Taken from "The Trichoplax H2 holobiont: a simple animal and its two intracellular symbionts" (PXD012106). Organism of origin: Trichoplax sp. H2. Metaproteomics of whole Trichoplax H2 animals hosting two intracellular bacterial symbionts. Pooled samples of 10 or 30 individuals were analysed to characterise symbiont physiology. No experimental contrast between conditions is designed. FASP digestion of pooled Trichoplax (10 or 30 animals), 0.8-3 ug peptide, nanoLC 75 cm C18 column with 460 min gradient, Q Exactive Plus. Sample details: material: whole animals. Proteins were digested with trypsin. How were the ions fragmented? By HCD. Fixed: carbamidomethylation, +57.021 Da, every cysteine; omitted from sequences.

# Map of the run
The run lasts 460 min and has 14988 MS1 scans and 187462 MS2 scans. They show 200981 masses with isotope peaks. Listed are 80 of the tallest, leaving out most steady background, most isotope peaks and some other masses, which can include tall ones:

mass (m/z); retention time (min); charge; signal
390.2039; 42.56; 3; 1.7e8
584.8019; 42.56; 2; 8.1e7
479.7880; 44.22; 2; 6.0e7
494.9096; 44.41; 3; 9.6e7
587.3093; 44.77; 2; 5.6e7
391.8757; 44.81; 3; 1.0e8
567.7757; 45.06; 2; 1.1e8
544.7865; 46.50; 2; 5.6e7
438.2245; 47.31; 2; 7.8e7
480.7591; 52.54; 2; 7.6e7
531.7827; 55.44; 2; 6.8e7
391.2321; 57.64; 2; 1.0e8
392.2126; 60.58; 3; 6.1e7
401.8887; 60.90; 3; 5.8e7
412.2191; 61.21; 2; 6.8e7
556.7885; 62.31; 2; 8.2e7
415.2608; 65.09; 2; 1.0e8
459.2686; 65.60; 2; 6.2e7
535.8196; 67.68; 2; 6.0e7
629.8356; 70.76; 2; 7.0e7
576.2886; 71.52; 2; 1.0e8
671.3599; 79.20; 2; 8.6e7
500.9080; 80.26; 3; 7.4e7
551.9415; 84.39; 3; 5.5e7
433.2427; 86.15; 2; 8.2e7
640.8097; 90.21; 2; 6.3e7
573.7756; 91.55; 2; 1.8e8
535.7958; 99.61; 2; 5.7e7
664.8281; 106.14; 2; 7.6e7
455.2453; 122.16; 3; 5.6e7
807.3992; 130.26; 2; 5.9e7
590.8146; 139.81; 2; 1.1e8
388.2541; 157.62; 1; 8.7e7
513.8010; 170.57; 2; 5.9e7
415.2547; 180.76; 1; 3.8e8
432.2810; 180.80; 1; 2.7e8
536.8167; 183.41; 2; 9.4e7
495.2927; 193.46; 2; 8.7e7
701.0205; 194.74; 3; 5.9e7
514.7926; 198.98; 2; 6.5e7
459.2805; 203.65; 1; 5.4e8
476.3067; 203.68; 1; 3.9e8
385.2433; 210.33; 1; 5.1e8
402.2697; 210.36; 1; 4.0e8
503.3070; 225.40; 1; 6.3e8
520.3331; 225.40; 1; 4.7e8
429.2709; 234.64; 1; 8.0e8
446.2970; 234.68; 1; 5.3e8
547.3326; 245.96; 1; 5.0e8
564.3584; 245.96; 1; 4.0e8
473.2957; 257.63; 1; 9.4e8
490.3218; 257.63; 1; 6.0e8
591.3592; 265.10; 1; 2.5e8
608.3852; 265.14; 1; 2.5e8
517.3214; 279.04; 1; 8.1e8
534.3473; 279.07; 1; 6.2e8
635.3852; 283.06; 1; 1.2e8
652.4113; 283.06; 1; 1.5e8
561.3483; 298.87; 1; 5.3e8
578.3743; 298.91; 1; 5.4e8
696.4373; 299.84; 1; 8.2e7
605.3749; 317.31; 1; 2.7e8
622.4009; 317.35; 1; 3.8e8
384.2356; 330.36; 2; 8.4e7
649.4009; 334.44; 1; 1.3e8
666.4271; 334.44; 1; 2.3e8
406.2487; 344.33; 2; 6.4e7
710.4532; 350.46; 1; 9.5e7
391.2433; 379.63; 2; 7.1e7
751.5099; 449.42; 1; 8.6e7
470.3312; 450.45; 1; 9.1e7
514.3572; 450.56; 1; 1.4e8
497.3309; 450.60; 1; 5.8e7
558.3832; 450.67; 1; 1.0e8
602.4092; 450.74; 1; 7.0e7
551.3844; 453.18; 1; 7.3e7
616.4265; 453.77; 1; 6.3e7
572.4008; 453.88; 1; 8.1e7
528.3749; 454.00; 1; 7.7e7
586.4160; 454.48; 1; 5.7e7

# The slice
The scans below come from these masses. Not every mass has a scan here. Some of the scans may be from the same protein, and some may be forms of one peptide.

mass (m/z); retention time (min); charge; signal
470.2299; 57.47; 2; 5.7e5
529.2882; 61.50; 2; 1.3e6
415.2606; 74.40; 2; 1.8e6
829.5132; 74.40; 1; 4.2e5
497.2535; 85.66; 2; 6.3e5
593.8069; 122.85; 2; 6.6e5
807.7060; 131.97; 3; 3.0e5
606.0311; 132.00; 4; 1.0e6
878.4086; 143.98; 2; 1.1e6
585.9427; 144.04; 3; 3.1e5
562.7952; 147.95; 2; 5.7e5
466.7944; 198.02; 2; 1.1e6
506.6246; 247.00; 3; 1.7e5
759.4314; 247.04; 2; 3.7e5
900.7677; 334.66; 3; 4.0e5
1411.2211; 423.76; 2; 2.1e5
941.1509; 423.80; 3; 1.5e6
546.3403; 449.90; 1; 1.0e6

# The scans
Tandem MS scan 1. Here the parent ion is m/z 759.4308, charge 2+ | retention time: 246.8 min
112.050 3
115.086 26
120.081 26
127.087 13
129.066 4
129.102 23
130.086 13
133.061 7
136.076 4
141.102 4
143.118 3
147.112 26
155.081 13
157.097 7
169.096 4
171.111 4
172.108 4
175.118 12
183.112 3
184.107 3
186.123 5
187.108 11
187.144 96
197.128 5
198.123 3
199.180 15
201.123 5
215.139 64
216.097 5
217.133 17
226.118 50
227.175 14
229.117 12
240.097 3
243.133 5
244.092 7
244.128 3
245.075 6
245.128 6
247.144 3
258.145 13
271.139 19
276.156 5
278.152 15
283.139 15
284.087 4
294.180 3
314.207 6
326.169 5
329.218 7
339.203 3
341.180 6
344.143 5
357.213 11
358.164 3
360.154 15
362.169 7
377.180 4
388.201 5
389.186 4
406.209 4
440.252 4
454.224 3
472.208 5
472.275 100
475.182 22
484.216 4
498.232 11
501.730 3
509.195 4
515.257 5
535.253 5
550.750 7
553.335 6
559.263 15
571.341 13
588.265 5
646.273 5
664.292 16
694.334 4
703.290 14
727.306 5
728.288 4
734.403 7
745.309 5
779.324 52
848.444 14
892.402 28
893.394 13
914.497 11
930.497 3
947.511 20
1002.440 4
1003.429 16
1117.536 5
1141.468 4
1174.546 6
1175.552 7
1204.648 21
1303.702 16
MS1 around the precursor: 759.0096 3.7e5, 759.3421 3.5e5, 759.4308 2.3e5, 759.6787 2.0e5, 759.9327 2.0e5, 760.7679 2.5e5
Leading candidate: TIVSGLVNYVPVEK
Conf.: 99%
Competing matches: nothing close
Assigned peaks:
* 129.102 = y1-H2O
* 130.086 = y1-NH3
* 136.076 = imm. Y
* 147.112 = y1
* 187.144 = a2
* 197.128 = b2-H2O
* 215.139 = b2
* 226.118 = int VSG-H2O
* 244.128 = int VSG
* 258.145 = y2-H2O
* 276.156 = y2
* 314.207 = b3
* 326.169 = int PVE
* 357.213 = y3-H2O
* 377.180 = int VNY
* 440.252 = b5-H2O
* 472.275 = y4
* 553.335 = b6-H2O
* 571.341 = b6
* 734.403 = y6
* 848.444 = y7
* 930.497 = b9-NH3
* 947.511 = b9
* 1204.648 = y11
* 1303.702 = y12
Probably mixed in: VGNPFDDIDQGPQIDEEQMK [z=3] - b2 157.097, b3 271.139, y2 278.152, y3 406.209, b5 515.257, y4 535.253, y5 664.292, b7 745.309, y7 892.402

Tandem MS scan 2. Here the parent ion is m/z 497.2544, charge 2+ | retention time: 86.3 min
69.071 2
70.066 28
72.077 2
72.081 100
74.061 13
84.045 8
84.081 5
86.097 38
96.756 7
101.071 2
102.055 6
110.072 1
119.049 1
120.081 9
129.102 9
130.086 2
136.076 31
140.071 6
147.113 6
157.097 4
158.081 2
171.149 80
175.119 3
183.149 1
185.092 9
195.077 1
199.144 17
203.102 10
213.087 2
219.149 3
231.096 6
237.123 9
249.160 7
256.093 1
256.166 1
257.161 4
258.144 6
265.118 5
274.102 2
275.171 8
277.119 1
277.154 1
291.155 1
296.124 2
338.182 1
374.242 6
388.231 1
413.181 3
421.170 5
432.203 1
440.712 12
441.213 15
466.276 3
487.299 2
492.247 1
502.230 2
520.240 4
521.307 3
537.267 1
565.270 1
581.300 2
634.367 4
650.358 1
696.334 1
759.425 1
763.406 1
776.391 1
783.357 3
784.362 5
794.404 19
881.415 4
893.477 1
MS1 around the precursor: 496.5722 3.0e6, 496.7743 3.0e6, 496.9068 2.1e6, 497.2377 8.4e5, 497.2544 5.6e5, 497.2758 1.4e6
Leading candidate: TEEFVVNR
Conf.: 98%
Competing matches: nothing close
Assigned peaks:
* 72.081 = imm. V
* 74.061 = a1
* 84.045 = imm. E-H2O
* 102.055 = imm. E
* 120.081 = imm. F
* 175.119 = y1
* 203.102 = a2
* 213.087 = b2-H2O
* 231.096 = b2
* 388.231 = y3
* 487.299 = y4
* 634.367 = y5
* 763.406 = y6

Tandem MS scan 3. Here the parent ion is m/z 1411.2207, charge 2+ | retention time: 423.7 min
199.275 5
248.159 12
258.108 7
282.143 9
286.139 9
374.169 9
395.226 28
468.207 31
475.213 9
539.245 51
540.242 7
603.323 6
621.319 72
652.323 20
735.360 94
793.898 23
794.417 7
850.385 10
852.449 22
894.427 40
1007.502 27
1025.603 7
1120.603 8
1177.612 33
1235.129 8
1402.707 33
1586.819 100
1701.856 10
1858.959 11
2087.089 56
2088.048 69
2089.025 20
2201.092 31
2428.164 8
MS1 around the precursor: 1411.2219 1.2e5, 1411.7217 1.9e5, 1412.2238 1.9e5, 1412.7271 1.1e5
Leading candidate: [Gln->pyro-Glu]-QAVADALNQLLDPIRQELDNPEFTK
Conf.: 99%
Competing matches: nothing close
Assigned peaks:
* 248.159 = y2
* 258.108 = int QE
* 282.143 = b3
* 286.139 = int VAD
* 374.169 = int PEF
* 395.226 = y3
* 468.207 = b5
* 475.213 = int PEFT
* 539.245 = b6
* 603.323 = y5-H2O
* 621.319 = y5
* 652.323 = b7
* 735.360 = y6
* 793.898 = y13++
* 850.385 = y7
* 894.427 = b9
* 1007.502 = b10
* 1120.603 = b11
* 1177.612 = y20++
* 1235.129 = y21++
* 1402.707 = parent-NH3++
* 1586.819 = y13
* 1701.856 = y14
* 1858.959 = b17
* 2087.089 = b19
* 2201.092 = b20

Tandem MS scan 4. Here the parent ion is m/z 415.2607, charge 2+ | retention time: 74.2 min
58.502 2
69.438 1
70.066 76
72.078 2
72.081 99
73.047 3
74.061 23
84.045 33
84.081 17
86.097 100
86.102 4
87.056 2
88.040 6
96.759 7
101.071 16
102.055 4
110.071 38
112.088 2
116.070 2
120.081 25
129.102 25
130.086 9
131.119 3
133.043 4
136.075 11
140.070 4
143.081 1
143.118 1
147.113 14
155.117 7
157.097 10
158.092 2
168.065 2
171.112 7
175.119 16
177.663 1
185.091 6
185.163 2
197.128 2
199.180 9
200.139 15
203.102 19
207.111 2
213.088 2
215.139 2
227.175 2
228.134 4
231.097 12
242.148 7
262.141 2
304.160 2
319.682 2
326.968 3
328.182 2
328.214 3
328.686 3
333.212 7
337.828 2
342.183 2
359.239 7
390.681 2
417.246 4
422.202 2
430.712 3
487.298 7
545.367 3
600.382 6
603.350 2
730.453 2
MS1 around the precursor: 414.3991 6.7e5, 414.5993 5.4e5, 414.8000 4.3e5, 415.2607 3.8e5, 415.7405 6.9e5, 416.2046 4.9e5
Leading candidate: VGQIVSVK
Conf.: 90%
Competing matches: nothing close
Assigned peaks:
* 72.081 = imm. V
* 84.045 = imm. Q-NH3
* 84.081 = imm. K-NH3
* 86.097 = imm. L/I
* 101.071 = imm. Q
* 129.102 = a2
* 130.086 = y1-NH3
* 147.113 = y1
* 157.097 = b2
* 328.214 = y6-H2O++
* 333.212 = y3
* 545.367 = y5
* 730.453 = y7

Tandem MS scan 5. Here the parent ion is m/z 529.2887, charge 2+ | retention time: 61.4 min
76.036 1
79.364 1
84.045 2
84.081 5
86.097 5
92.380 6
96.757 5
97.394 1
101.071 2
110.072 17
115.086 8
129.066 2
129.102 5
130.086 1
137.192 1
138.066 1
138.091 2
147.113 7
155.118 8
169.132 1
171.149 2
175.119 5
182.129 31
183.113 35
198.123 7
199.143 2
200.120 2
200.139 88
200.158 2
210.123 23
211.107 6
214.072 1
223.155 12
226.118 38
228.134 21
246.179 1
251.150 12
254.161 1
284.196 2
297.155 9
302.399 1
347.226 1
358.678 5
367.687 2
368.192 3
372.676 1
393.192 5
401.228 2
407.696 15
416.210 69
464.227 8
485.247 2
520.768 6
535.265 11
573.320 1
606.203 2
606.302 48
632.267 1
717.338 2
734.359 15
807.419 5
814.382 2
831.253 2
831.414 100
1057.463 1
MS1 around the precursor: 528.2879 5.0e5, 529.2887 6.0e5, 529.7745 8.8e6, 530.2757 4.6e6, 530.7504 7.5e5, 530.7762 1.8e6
Leading candidate: HLAYPETVK
Conf.: 90%
Competing matches: nothing close
Assigned peaks:
* 84.045 = imm. E-H2O
* 84.081 = imm. K-NH3
* 86.097 = imm. L/I
* 110.072 = imm. H
* 129.102 = y1-H2O
* 130.086 = y1-NH3
* 147.113 = y1
* 223.155 = a2
* 246.179 = y2
* 251.150 = b2
* 347.226 = y3
* 485.247 = b4
* 520.768 = parent-NH3++
* 573.320 = y5
* 807.419 = y7
Probably mixed in: QVPQAAASMR [z=2] - y1 175.119, b2 228.134, y3 393.192, y4 464.227, y5 535.265, y6 606.302, y7 734.359, y8 831.414

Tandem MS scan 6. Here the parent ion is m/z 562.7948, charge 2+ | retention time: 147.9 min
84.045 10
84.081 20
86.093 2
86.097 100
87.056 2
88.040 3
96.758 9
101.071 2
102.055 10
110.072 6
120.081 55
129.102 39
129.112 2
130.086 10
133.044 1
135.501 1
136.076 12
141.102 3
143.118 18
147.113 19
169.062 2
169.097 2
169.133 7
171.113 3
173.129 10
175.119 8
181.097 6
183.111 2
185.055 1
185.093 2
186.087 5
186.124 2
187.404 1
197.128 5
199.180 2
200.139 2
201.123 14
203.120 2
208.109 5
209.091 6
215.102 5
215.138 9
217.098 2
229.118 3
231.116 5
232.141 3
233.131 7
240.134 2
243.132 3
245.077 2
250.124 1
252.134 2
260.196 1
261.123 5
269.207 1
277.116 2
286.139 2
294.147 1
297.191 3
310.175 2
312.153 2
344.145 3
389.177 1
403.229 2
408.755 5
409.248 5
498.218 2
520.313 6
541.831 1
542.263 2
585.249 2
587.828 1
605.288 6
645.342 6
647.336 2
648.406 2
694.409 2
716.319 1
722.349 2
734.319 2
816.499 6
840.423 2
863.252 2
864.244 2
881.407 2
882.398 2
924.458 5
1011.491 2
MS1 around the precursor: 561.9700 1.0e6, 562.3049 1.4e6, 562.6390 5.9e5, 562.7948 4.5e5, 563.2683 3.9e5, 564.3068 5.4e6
Leading candidate: ISDDLTAVYK
Conf.: 99%
Competing matches: nothing close
Assigned peaks:
* 84.081 = imm. K-NH3
* 86.097 = imm. L/I
* 88.040 = imm. D
* 129.102 = y1-H2O
* 130.086 = y1-NH3
* 136.076 = imm. Y
* 147.113 = y1
* 173.129 = a2
* 183.111 = b2-H2O
* 201.123 = b2
* 310.175 = y2
* 344.145 = int DDL
* 409.248 = y3
* 694.409 = y6
* 924.458 = y8
* 1011.491 = y9

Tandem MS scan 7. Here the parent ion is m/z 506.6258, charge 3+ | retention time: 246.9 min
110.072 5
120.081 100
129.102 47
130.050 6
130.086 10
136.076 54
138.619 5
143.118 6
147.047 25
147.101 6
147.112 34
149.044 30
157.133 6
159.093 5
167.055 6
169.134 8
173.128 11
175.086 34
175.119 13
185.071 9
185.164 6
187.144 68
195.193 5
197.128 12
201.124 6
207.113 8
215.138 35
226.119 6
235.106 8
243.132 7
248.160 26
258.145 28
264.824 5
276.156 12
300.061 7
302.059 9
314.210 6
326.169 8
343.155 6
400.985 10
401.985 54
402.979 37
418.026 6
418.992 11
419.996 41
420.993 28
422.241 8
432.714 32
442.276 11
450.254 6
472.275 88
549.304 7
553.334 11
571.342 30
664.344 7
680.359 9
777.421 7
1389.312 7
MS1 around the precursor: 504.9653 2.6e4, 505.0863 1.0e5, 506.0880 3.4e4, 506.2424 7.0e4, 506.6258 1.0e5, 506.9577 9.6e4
Same neutral mass as scan 1, in a different charge state and at about the same time. The peaks in common include scan 1's b2, b3, b6, y1, y2 and y4.
Leading candidate: TIVSGLVNYVPVEK
Conf.: 90%
Competing matches: nothing close
Assigned peaks:
* 129.102 = y1-H2O
* 130.086 = y1-NH3
* 136.076 = imm. Y
* 147.112 = y1
* 187.144 = a2
* 197.128 = b2-H2O
* 215.138 = b2
* 258.145 = y2-H2O
* 276.156 = y2
* 314.210 = b3
* 326.169 = int PVE
* 472.275 = y4
* 553.334 = b6-H2O
* 571.342 = b6

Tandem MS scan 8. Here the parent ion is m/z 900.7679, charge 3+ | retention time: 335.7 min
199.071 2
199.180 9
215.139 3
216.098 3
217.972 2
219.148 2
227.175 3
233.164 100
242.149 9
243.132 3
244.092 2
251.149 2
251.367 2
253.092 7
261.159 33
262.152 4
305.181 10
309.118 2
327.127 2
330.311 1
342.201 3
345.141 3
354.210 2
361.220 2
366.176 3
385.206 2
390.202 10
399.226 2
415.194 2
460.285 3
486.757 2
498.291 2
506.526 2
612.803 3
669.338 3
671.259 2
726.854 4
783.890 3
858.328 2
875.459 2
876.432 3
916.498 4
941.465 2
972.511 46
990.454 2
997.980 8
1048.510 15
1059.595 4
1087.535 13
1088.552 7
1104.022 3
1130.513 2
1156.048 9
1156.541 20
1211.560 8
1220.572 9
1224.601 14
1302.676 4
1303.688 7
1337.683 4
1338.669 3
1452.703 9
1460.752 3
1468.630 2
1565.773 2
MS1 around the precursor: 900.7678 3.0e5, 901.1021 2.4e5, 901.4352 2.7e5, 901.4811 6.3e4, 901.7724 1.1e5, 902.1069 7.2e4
Leading candidate: FIESQTNEWIDIHDPATNEVVSR
Conf.: 99%
Competing matches: nothing close
Assigned peaks:
* 215.139 = int IE-CO
* 216.098 = int SQ
* 233.164 = a2
* 243.132 = int IE
* 244.092 = int NE
* 251.149 = int IH
* 253.092 = int HD
* 261.159 = b2
* 262.152 = y2
* 327.127 = int ESQ-H2O
* 342.201 = int IDI
* 345.141 = int ESQ
* 361.220 = y3
* 366.176 = int DIH
* 390.202 = b3
* 415.194 = int WID
* 460.285 = y4
* 486.757 = y9++
* 612.803 = y11++
* 669.338 = y12++
* 726.854 = y13++
* 875.459 = y8
* 876.432 = y15++
* 972.511 = y9
* 990.454 = b17-H2O++
* 997.980 = y17++
* 1048.510 = y18++
* 1087.535 = y10
* 1104.022 = y19-NH3++
* 1156.048 = y20++
* 1156.541 = y20++ isotope
* 1211.560 = b21-NH3++
* 1220.572 = y21++
* 1224.601 = y11
* 1337.683 = y12
* 1452.703 = y13
* 1565.773 = y14

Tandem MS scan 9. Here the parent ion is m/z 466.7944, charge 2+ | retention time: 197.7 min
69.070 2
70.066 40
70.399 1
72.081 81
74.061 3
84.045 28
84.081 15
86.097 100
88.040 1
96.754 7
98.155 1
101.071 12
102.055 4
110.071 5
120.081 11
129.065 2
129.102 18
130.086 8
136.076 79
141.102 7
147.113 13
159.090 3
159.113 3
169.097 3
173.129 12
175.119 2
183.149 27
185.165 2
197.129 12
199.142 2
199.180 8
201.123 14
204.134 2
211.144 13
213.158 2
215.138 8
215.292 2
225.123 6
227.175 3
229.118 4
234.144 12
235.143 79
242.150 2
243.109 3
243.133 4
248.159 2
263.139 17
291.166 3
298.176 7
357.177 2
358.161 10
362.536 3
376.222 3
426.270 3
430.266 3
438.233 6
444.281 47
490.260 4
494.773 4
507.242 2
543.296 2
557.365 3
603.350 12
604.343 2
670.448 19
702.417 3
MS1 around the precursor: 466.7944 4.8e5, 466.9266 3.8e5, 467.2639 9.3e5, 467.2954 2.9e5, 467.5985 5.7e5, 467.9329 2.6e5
Leading candidate: YVLLPLSK
Conf.: 98%
Competing matches: nothing close
Assigned peaks:
* 70.066 = imm. P
* 72.081 = imm. V
* 84.081 = imm. K-NH3
* 86.097 = imm. L/I
* 129.102 = y1-H2O
* 130.086 = y1-NH3
* 136.076 = imm. Y
* 147.113 = y1
* 173.129 = int LS-CO
* 183.149 = int LP-CO
* 185.165 = int VL-CO
* 199.180 = int LL-CO
* 201.123 = int LS
* 211.144 = int LP
* 213.158 = int VL
* 227.175 = int LL
* 234.144 = y2
* 235.143 = a2
* 263.139 = b2
* 298.176 = int PLS
* 376.222 = b3
* 426.270 = y4-H2O
* 444.281 = y4
* 557.365 = y5
* 670.448 = y6

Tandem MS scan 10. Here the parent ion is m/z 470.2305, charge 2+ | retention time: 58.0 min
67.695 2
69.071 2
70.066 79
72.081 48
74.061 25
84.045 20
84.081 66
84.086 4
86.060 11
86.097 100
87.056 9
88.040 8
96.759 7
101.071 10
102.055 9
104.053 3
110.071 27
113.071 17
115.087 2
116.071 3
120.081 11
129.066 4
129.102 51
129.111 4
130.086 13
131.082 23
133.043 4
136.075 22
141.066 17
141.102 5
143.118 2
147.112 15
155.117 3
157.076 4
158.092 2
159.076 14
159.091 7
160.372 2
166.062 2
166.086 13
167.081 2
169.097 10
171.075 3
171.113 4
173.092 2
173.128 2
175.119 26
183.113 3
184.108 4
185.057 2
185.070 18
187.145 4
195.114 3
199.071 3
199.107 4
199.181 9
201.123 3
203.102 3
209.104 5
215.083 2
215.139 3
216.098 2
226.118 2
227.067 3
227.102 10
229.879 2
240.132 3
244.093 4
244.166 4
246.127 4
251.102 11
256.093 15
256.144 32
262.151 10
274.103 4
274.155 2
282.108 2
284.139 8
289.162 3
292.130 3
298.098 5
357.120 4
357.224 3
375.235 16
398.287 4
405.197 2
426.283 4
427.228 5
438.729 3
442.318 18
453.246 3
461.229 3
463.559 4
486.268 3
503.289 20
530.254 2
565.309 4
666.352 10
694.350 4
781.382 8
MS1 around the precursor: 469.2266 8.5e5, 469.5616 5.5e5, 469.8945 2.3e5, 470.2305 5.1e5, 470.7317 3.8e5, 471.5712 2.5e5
Leading candidate: GTDYQLSR
Conf.: 99%
Competing matches: nothing close
Assigned peaks:
* 74.061 = imm. T
* 84.045 = imm. Q-NH3
* 86.097 = imm. L/I
* 88.040 = imm. D
* 101.071 = imm. Q
* 131.082 = a2
* 136.075 = imm. Y
* 141.066 = b2-H2O
* 158.092 = y1-NH3
* 159.076 = b2
* 175.119 = y1
* 256.093 = b3-H2O
* 262.151 = y2
* 274.103 = b3
* 357.224 = y3-H2O
* 375.235 = y3
* 486.268 = y4-NH3
* 503.289 = y4
* 666.352 = y5
* 781.382 = y6

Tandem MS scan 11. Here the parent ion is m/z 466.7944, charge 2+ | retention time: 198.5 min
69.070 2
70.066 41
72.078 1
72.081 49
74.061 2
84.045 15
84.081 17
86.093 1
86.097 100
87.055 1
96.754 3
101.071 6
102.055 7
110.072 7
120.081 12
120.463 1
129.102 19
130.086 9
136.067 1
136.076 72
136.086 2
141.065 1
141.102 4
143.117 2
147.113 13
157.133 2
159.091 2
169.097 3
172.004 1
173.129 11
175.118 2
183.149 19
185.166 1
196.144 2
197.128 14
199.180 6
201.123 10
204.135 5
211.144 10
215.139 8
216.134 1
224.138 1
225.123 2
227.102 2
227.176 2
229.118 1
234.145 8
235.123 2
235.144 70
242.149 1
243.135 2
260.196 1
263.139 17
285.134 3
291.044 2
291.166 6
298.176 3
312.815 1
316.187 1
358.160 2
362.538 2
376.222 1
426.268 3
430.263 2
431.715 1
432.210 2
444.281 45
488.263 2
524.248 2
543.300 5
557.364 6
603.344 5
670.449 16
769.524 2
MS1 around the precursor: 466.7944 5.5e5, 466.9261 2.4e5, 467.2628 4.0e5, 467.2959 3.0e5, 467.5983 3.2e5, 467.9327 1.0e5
Same precursor as scan 9. Shared peaks include scan 9's b2, b3, y1, y2, y4, y5 and y6.
Leading candidate: YVLLPLSK
Conf.: 99%
Competing matches: nothing close
Assigned peaks:
* 70.066 = imm. P
* 72.081 = imm. V
* 84.081 = imm. K-NH3
* 86.097 = imm. L/I
* 129.102 = y1-H2O
* 130.086 = y1-NH3
* 136.076 = imm. Y
* 147.113 = y1
* 173.129 = int LS-CO
* 183.149 = int LP-CO
* 199.180 = int LL-CO
* 201.123 = int LS
* 211.144 = int LP
* 216.134 = y2-H2O
* 227.176 = int LL
* 234.145 = y2
* 235.144 = a2
* 263.139 = b2
* 298.176 = int PLS
* 376.222 = b3
* 426.268 = y4-H2O
* 444.281 = y4
* 557.364 = y5
* 670.449 = y6
* 769.524 = y7

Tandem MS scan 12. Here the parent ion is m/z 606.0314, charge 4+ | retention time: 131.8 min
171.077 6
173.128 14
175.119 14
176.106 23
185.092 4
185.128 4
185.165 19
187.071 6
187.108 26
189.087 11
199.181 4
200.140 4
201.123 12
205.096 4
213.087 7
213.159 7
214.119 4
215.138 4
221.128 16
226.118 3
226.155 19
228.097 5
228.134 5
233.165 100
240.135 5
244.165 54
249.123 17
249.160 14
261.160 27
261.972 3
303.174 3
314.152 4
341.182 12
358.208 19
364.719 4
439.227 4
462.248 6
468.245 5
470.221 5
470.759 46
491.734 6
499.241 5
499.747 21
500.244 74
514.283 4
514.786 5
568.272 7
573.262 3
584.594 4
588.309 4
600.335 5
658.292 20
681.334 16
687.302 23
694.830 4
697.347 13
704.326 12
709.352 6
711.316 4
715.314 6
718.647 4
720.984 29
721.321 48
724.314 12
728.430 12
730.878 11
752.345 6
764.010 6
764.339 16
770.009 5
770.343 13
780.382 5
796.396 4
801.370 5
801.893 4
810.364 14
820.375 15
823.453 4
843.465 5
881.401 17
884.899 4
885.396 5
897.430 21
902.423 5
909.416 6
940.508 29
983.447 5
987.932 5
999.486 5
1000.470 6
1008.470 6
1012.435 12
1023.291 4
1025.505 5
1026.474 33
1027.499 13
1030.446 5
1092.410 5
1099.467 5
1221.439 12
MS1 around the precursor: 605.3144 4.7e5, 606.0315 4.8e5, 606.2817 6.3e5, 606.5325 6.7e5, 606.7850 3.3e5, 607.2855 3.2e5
Leading candidate: IFTSGFEHDTCGEPDKEINPK
Conf.: 99%
Competing matches: nothing close
Assigned peaks:
* 226.155 = y2-H2O
* 233.165 = a2
* 244.165 = y2
* 261.160 = b2
* 341.182 = y3-NH3
* 358.208 = y3
* 364.719 = y6++
* 462.248 = y8-NH3++
* 470.221 = int EPDK
* 470.759 = y8++
* 600.335 = y5
* 658.292 = y17+++
* 687.302 = y18+++
* 697.347 = int PDKEIN
* 720.984 = y19+++
* 721.321 = y19+++ isotope
* 728.430 = y6
* 770.009 = y20+++
* 770.343 = y20+++ isotope
* 820.375 = y14++
* 843.465 = y7
* 884.899 = y15++
* 885.396 = y15++ isotope
* 940.508 = y8
* 1030.446 = y18++

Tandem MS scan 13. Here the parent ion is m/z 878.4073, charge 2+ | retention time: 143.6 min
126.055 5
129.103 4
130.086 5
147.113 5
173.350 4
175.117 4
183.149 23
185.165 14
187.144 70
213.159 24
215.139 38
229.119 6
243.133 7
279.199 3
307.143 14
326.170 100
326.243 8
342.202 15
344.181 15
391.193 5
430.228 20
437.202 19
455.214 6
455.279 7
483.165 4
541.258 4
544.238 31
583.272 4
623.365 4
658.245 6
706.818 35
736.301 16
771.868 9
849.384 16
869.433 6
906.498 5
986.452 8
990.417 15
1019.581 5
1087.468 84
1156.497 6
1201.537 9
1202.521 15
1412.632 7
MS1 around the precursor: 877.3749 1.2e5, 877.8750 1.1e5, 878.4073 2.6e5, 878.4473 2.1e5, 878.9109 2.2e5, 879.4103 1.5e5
Leading candidate: TIEPLDPPSSCEPGEK
Conf.: 90%
Competing matches: nothing close
Assigned peaks:
* 129.103 = y1-H2O
* 130.086 = y1-NH3
* 147.113 = y1
* 187.144 = a2
* 215.139 = b2
* 229.119 = int LD
* 243.133 = int IE
* 326.170 = b3-H2O
* 344.181 = b3
* 430.228 = y4
* 455.214 = int EPLD
* 541.258 = y5-H2O
* 544.238 = y10++
* 658.245 = int PPSSCE
* 706.818 = y13++
* 990.417 = y9
* 1087.468 = y10
* 1412.632 = y13

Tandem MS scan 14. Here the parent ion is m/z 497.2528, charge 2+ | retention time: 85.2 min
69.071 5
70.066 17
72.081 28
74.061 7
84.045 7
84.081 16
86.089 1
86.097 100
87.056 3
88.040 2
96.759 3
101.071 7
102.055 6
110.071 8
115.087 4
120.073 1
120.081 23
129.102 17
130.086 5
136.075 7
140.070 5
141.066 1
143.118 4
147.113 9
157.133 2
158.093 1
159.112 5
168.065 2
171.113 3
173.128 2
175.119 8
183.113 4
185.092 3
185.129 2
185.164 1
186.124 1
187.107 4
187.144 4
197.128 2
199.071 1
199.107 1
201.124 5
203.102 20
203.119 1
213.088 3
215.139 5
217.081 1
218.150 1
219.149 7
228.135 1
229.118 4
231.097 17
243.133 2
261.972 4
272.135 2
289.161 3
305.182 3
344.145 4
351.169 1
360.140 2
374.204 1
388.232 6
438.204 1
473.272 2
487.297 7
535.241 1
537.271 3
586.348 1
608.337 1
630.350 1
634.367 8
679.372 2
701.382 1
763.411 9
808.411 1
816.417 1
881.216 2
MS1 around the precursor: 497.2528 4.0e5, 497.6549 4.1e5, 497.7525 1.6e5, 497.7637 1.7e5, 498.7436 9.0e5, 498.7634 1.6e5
The same precursor as scan 2. The peaks in common include that scan's b2, y1, y3, y4, y5 and y6.
Leading candidate: TEEFVVNR
Conf.: 99%
Competing matches: nothing close
Assigned peaks:
* 72.081 = imm. V
* 74.061 = a1
* 84.045 = imm. E-H2O
* 87.056 = imm. N
* 102.055 = imm. E
* 120.081 = imm. F
* 158.093 = y1-NH3
* 175.119 = y1
* 203.102 = a2
* 213.088 = b2-H2O
* 231.097 = b2
* 272.135 = y2-NH3
* 289.161 = y2
* 360.140 = b3
* 388.232 = y3
* 487.297 = y4
* 634.367 = y5
* 763.411 = y6

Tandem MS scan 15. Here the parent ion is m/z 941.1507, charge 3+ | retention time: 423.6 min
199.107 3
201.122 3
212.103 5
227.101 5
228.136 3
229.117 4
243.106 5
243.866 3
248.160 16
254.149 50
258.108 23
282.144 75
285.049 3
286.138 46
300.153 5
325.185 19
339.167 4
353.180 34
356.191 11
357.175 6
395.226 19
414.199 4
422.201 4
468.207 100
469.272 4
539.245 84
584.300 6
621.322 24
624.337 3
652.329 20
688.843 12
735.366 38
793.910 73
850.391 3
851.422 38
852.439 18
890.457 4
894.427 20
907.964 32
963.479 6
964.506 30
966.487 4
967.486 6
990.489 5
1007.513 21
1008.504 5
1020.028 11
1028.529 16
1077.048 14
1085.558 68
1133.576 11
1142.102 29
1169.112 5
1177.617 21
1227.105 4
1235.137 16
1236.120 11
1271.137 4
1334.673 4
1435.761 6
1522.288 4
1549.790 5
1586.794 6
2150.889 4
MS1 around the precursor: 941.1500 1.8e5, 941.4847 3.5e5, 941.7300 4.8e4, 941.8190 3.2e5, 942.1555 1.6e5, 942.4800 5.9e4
Same neutral mass as scan 3, at another charge and at about the same time. Recurring here: scan 3's y2, y3, y5, y6, y7, y13++, y20++ and y21++.
Leading candidate: [Gln->pyro-Glu]-QAVADALNQLLDPIRQELDNPEFTK
Conf.: 99%
Competing matches: nothing close
Assigned peaks:
* 199.107 = int PE-CO
* 201.122 = int LD-CO
* 212.103 = int NP
* 227.101 = int PE
* 229.117 = int LD
* 243.106 = int NQ
* 248.160 = y2
* 254.149 = a3
* 258.108 = int QE
* 282.144 = b3
* 286.138 = int VAD
* 300.153 = int DAL
* 325.185 = a4
* 353.180 = b4
* 356.191 = int LNQ
* 357.175 = int AVAD
* 395.226 = y3
* 414.199 = int DALN
* 468.207 = b5
* 539.245 = b6
* 621.322 = y5
* 624.337 = a7
* 652.329 = b7
* 688.843 = y11++
* 735.366 = y6
* 793.910 = y13++
* 850.391 = y7
* 851.422 = y14++
* 894.427 = b9
* 907.964 = y15++
* 963.479 = y8
* 964.506 = y16++
* 990.489 = b10-NH3
* 1007.513 = b10
* 1020.028 = y17-NH3++
* 1028.529 = y17++
* 1077.048 = y18-NH3++
* 1085.558 = y18++
* 1133.576 = y19-NH3++
* 1142.102 = y19++
* 1169.112 = y20-NH3++
* 1177.617 = y20++
* 1235.137 = y21++

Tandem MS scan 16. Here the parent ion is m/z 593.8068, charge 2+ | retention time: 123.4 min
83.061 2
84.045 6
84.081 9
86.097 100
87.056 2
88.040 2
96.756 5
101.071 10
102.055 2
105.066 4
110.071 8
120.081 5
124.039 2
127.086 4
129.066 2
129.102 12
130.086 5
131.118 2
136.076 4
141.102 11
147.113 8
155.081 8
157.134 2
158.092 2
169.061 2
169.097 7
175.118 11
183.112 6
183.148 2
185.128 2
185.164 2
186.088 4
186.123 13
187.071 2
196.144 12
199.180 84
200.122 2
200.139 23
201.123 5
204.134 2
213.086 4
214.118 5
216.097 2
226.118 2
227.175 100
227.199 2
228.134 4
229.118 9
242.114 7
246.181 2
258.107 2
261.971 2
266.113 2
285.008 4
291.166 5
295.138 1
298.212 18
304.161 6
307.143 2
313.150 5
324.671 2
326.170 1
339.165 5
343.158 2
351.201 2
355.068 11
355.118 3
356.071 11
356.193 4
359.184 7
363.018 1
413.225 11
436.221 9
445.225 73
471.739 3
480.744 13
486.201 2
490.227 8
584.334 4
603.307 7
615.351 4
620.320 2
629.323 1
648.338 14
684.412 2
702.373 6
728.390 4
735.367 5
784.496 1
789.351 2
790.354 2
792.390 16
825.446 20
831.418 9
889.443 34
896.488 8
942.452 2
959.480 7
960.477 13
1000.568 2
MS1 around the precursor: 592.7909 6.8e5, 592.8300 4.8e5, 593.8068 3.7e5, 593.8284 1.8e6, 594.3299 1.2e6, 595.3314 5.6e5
Leading candidate: NLQEVIGEER
Conf.: 99%
Competing matches: nothing close
Assigned peaks:
* 84.045 = imm. E-H2O
* 86.097 = imm. L/I
* 87.056 = a1
* 101.071 = imm. Q
* 102.055 = imm. E
* 158.092 = y1-NH3
* 175.118 = y1
* 200.139 = a2
* 228.134 = b2
* 304.161 = y2
* 339.165 = b3-NH3
* 356.193 = b3
* 490.227 = y4
* 603.307 = y5
* 702.373 = y6
* 831.418 = y7
* 942.452 = y8-NH3
* 959.480 = y8
Probably mixed in: ILAPGSPM[Oxidation]ISGK [z=2] - y1 147.113, y2 204.134, b2 227.175, y3 291.166, b3 298.212, y6 648.338, y7 735.367, y8 792.390, y9 889.443, b9 896.488, y10 960.477

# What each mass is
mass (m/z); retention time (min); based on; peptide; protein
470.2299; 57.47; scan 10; GTDYQLSR; tRNA-binding domain-containing protein (B3RY85)
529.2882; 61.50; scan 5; HLAYPETVK; tRNA-binding domain-containing protein (B3RY85)
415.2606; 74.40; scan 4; VGQIVSVK; tRNA-binding domain-containing protein (B3RY85)
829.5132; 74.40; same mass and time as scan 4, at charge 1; VGQIVSVK; tRNA-binding domain-containing protein (B3RY85)
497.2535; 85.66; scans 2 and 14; TEEFVVNR; tRNA-binding domain-containing protein (B3RY85)
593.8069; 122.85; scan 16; NLQEVIGEER; tRNA-binding domain-containing protein (B3RY85)
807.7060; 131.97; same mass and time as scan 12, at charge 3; IFTSGFEHDTCGEPDKEINPK; tRNA-binding domain-containing protein (B3RY85)
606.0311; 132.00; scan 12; IFTSGFEHDTCGEPDKEINPK; tRNA-binding domain-containing protein (B3RY85)
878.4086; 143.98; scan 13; TIEPLDPPSSCEPGEK; tRNA-binding domain-containing protein (B3RY85)
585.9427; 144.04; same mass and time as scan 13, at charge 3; TIEPLDPPSSCEPGEK; tRNA-binding domain-containing protein (B3RY85)
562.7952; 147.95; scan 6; ISDDLTAVYK; tRNA-binding domain-containing protein (B3RY85)
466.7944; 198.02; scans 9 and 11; YVLLPLSK; tRNA-binding domain-containing protein (B3RY85)
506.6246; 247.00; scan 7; TIVSGLVNYVPVEK; tRNA-binding domain-containing protein (B3RY85)
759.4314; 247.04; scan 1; TIVSGLVNYVPVEK; tRNA-binding domain-containing protein (B3RY85)
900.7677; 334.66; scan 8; FIESQTNEWIDIHDPATNEVVSR; methylmalonate-semialdehyde dehydrogenase (CoA acylating) (B3RL88)
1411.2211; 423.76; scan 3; [Gln->pyro-Glu]-QAVADALNQLLDPIRQELDNPEFTK; tRNA-binding domain-containing protein (B3RY85)
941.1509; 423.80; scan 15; [Gln->pyro-Glu]-QAVADALNQLLDPIRQELDNPEFTK; tRNA-binding domain-containing protein (B3RY85)
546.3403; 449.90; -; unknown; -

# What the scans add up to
- Scans 1, 2, 3, 4, 5, 6, 7, 9, 10, 11, 12, 13, 14, 15 and 16: 11 peptides of tRNA-binding domain-containing protein (TRIADDRAFT_56472, B3RY85, Trichoplax adhaerens). These scans cover residues 19-28, 122-129, 182-197, 229-253, 256-264, 288-295, 317-330, 366-402 and 415-424 of its 450 residues.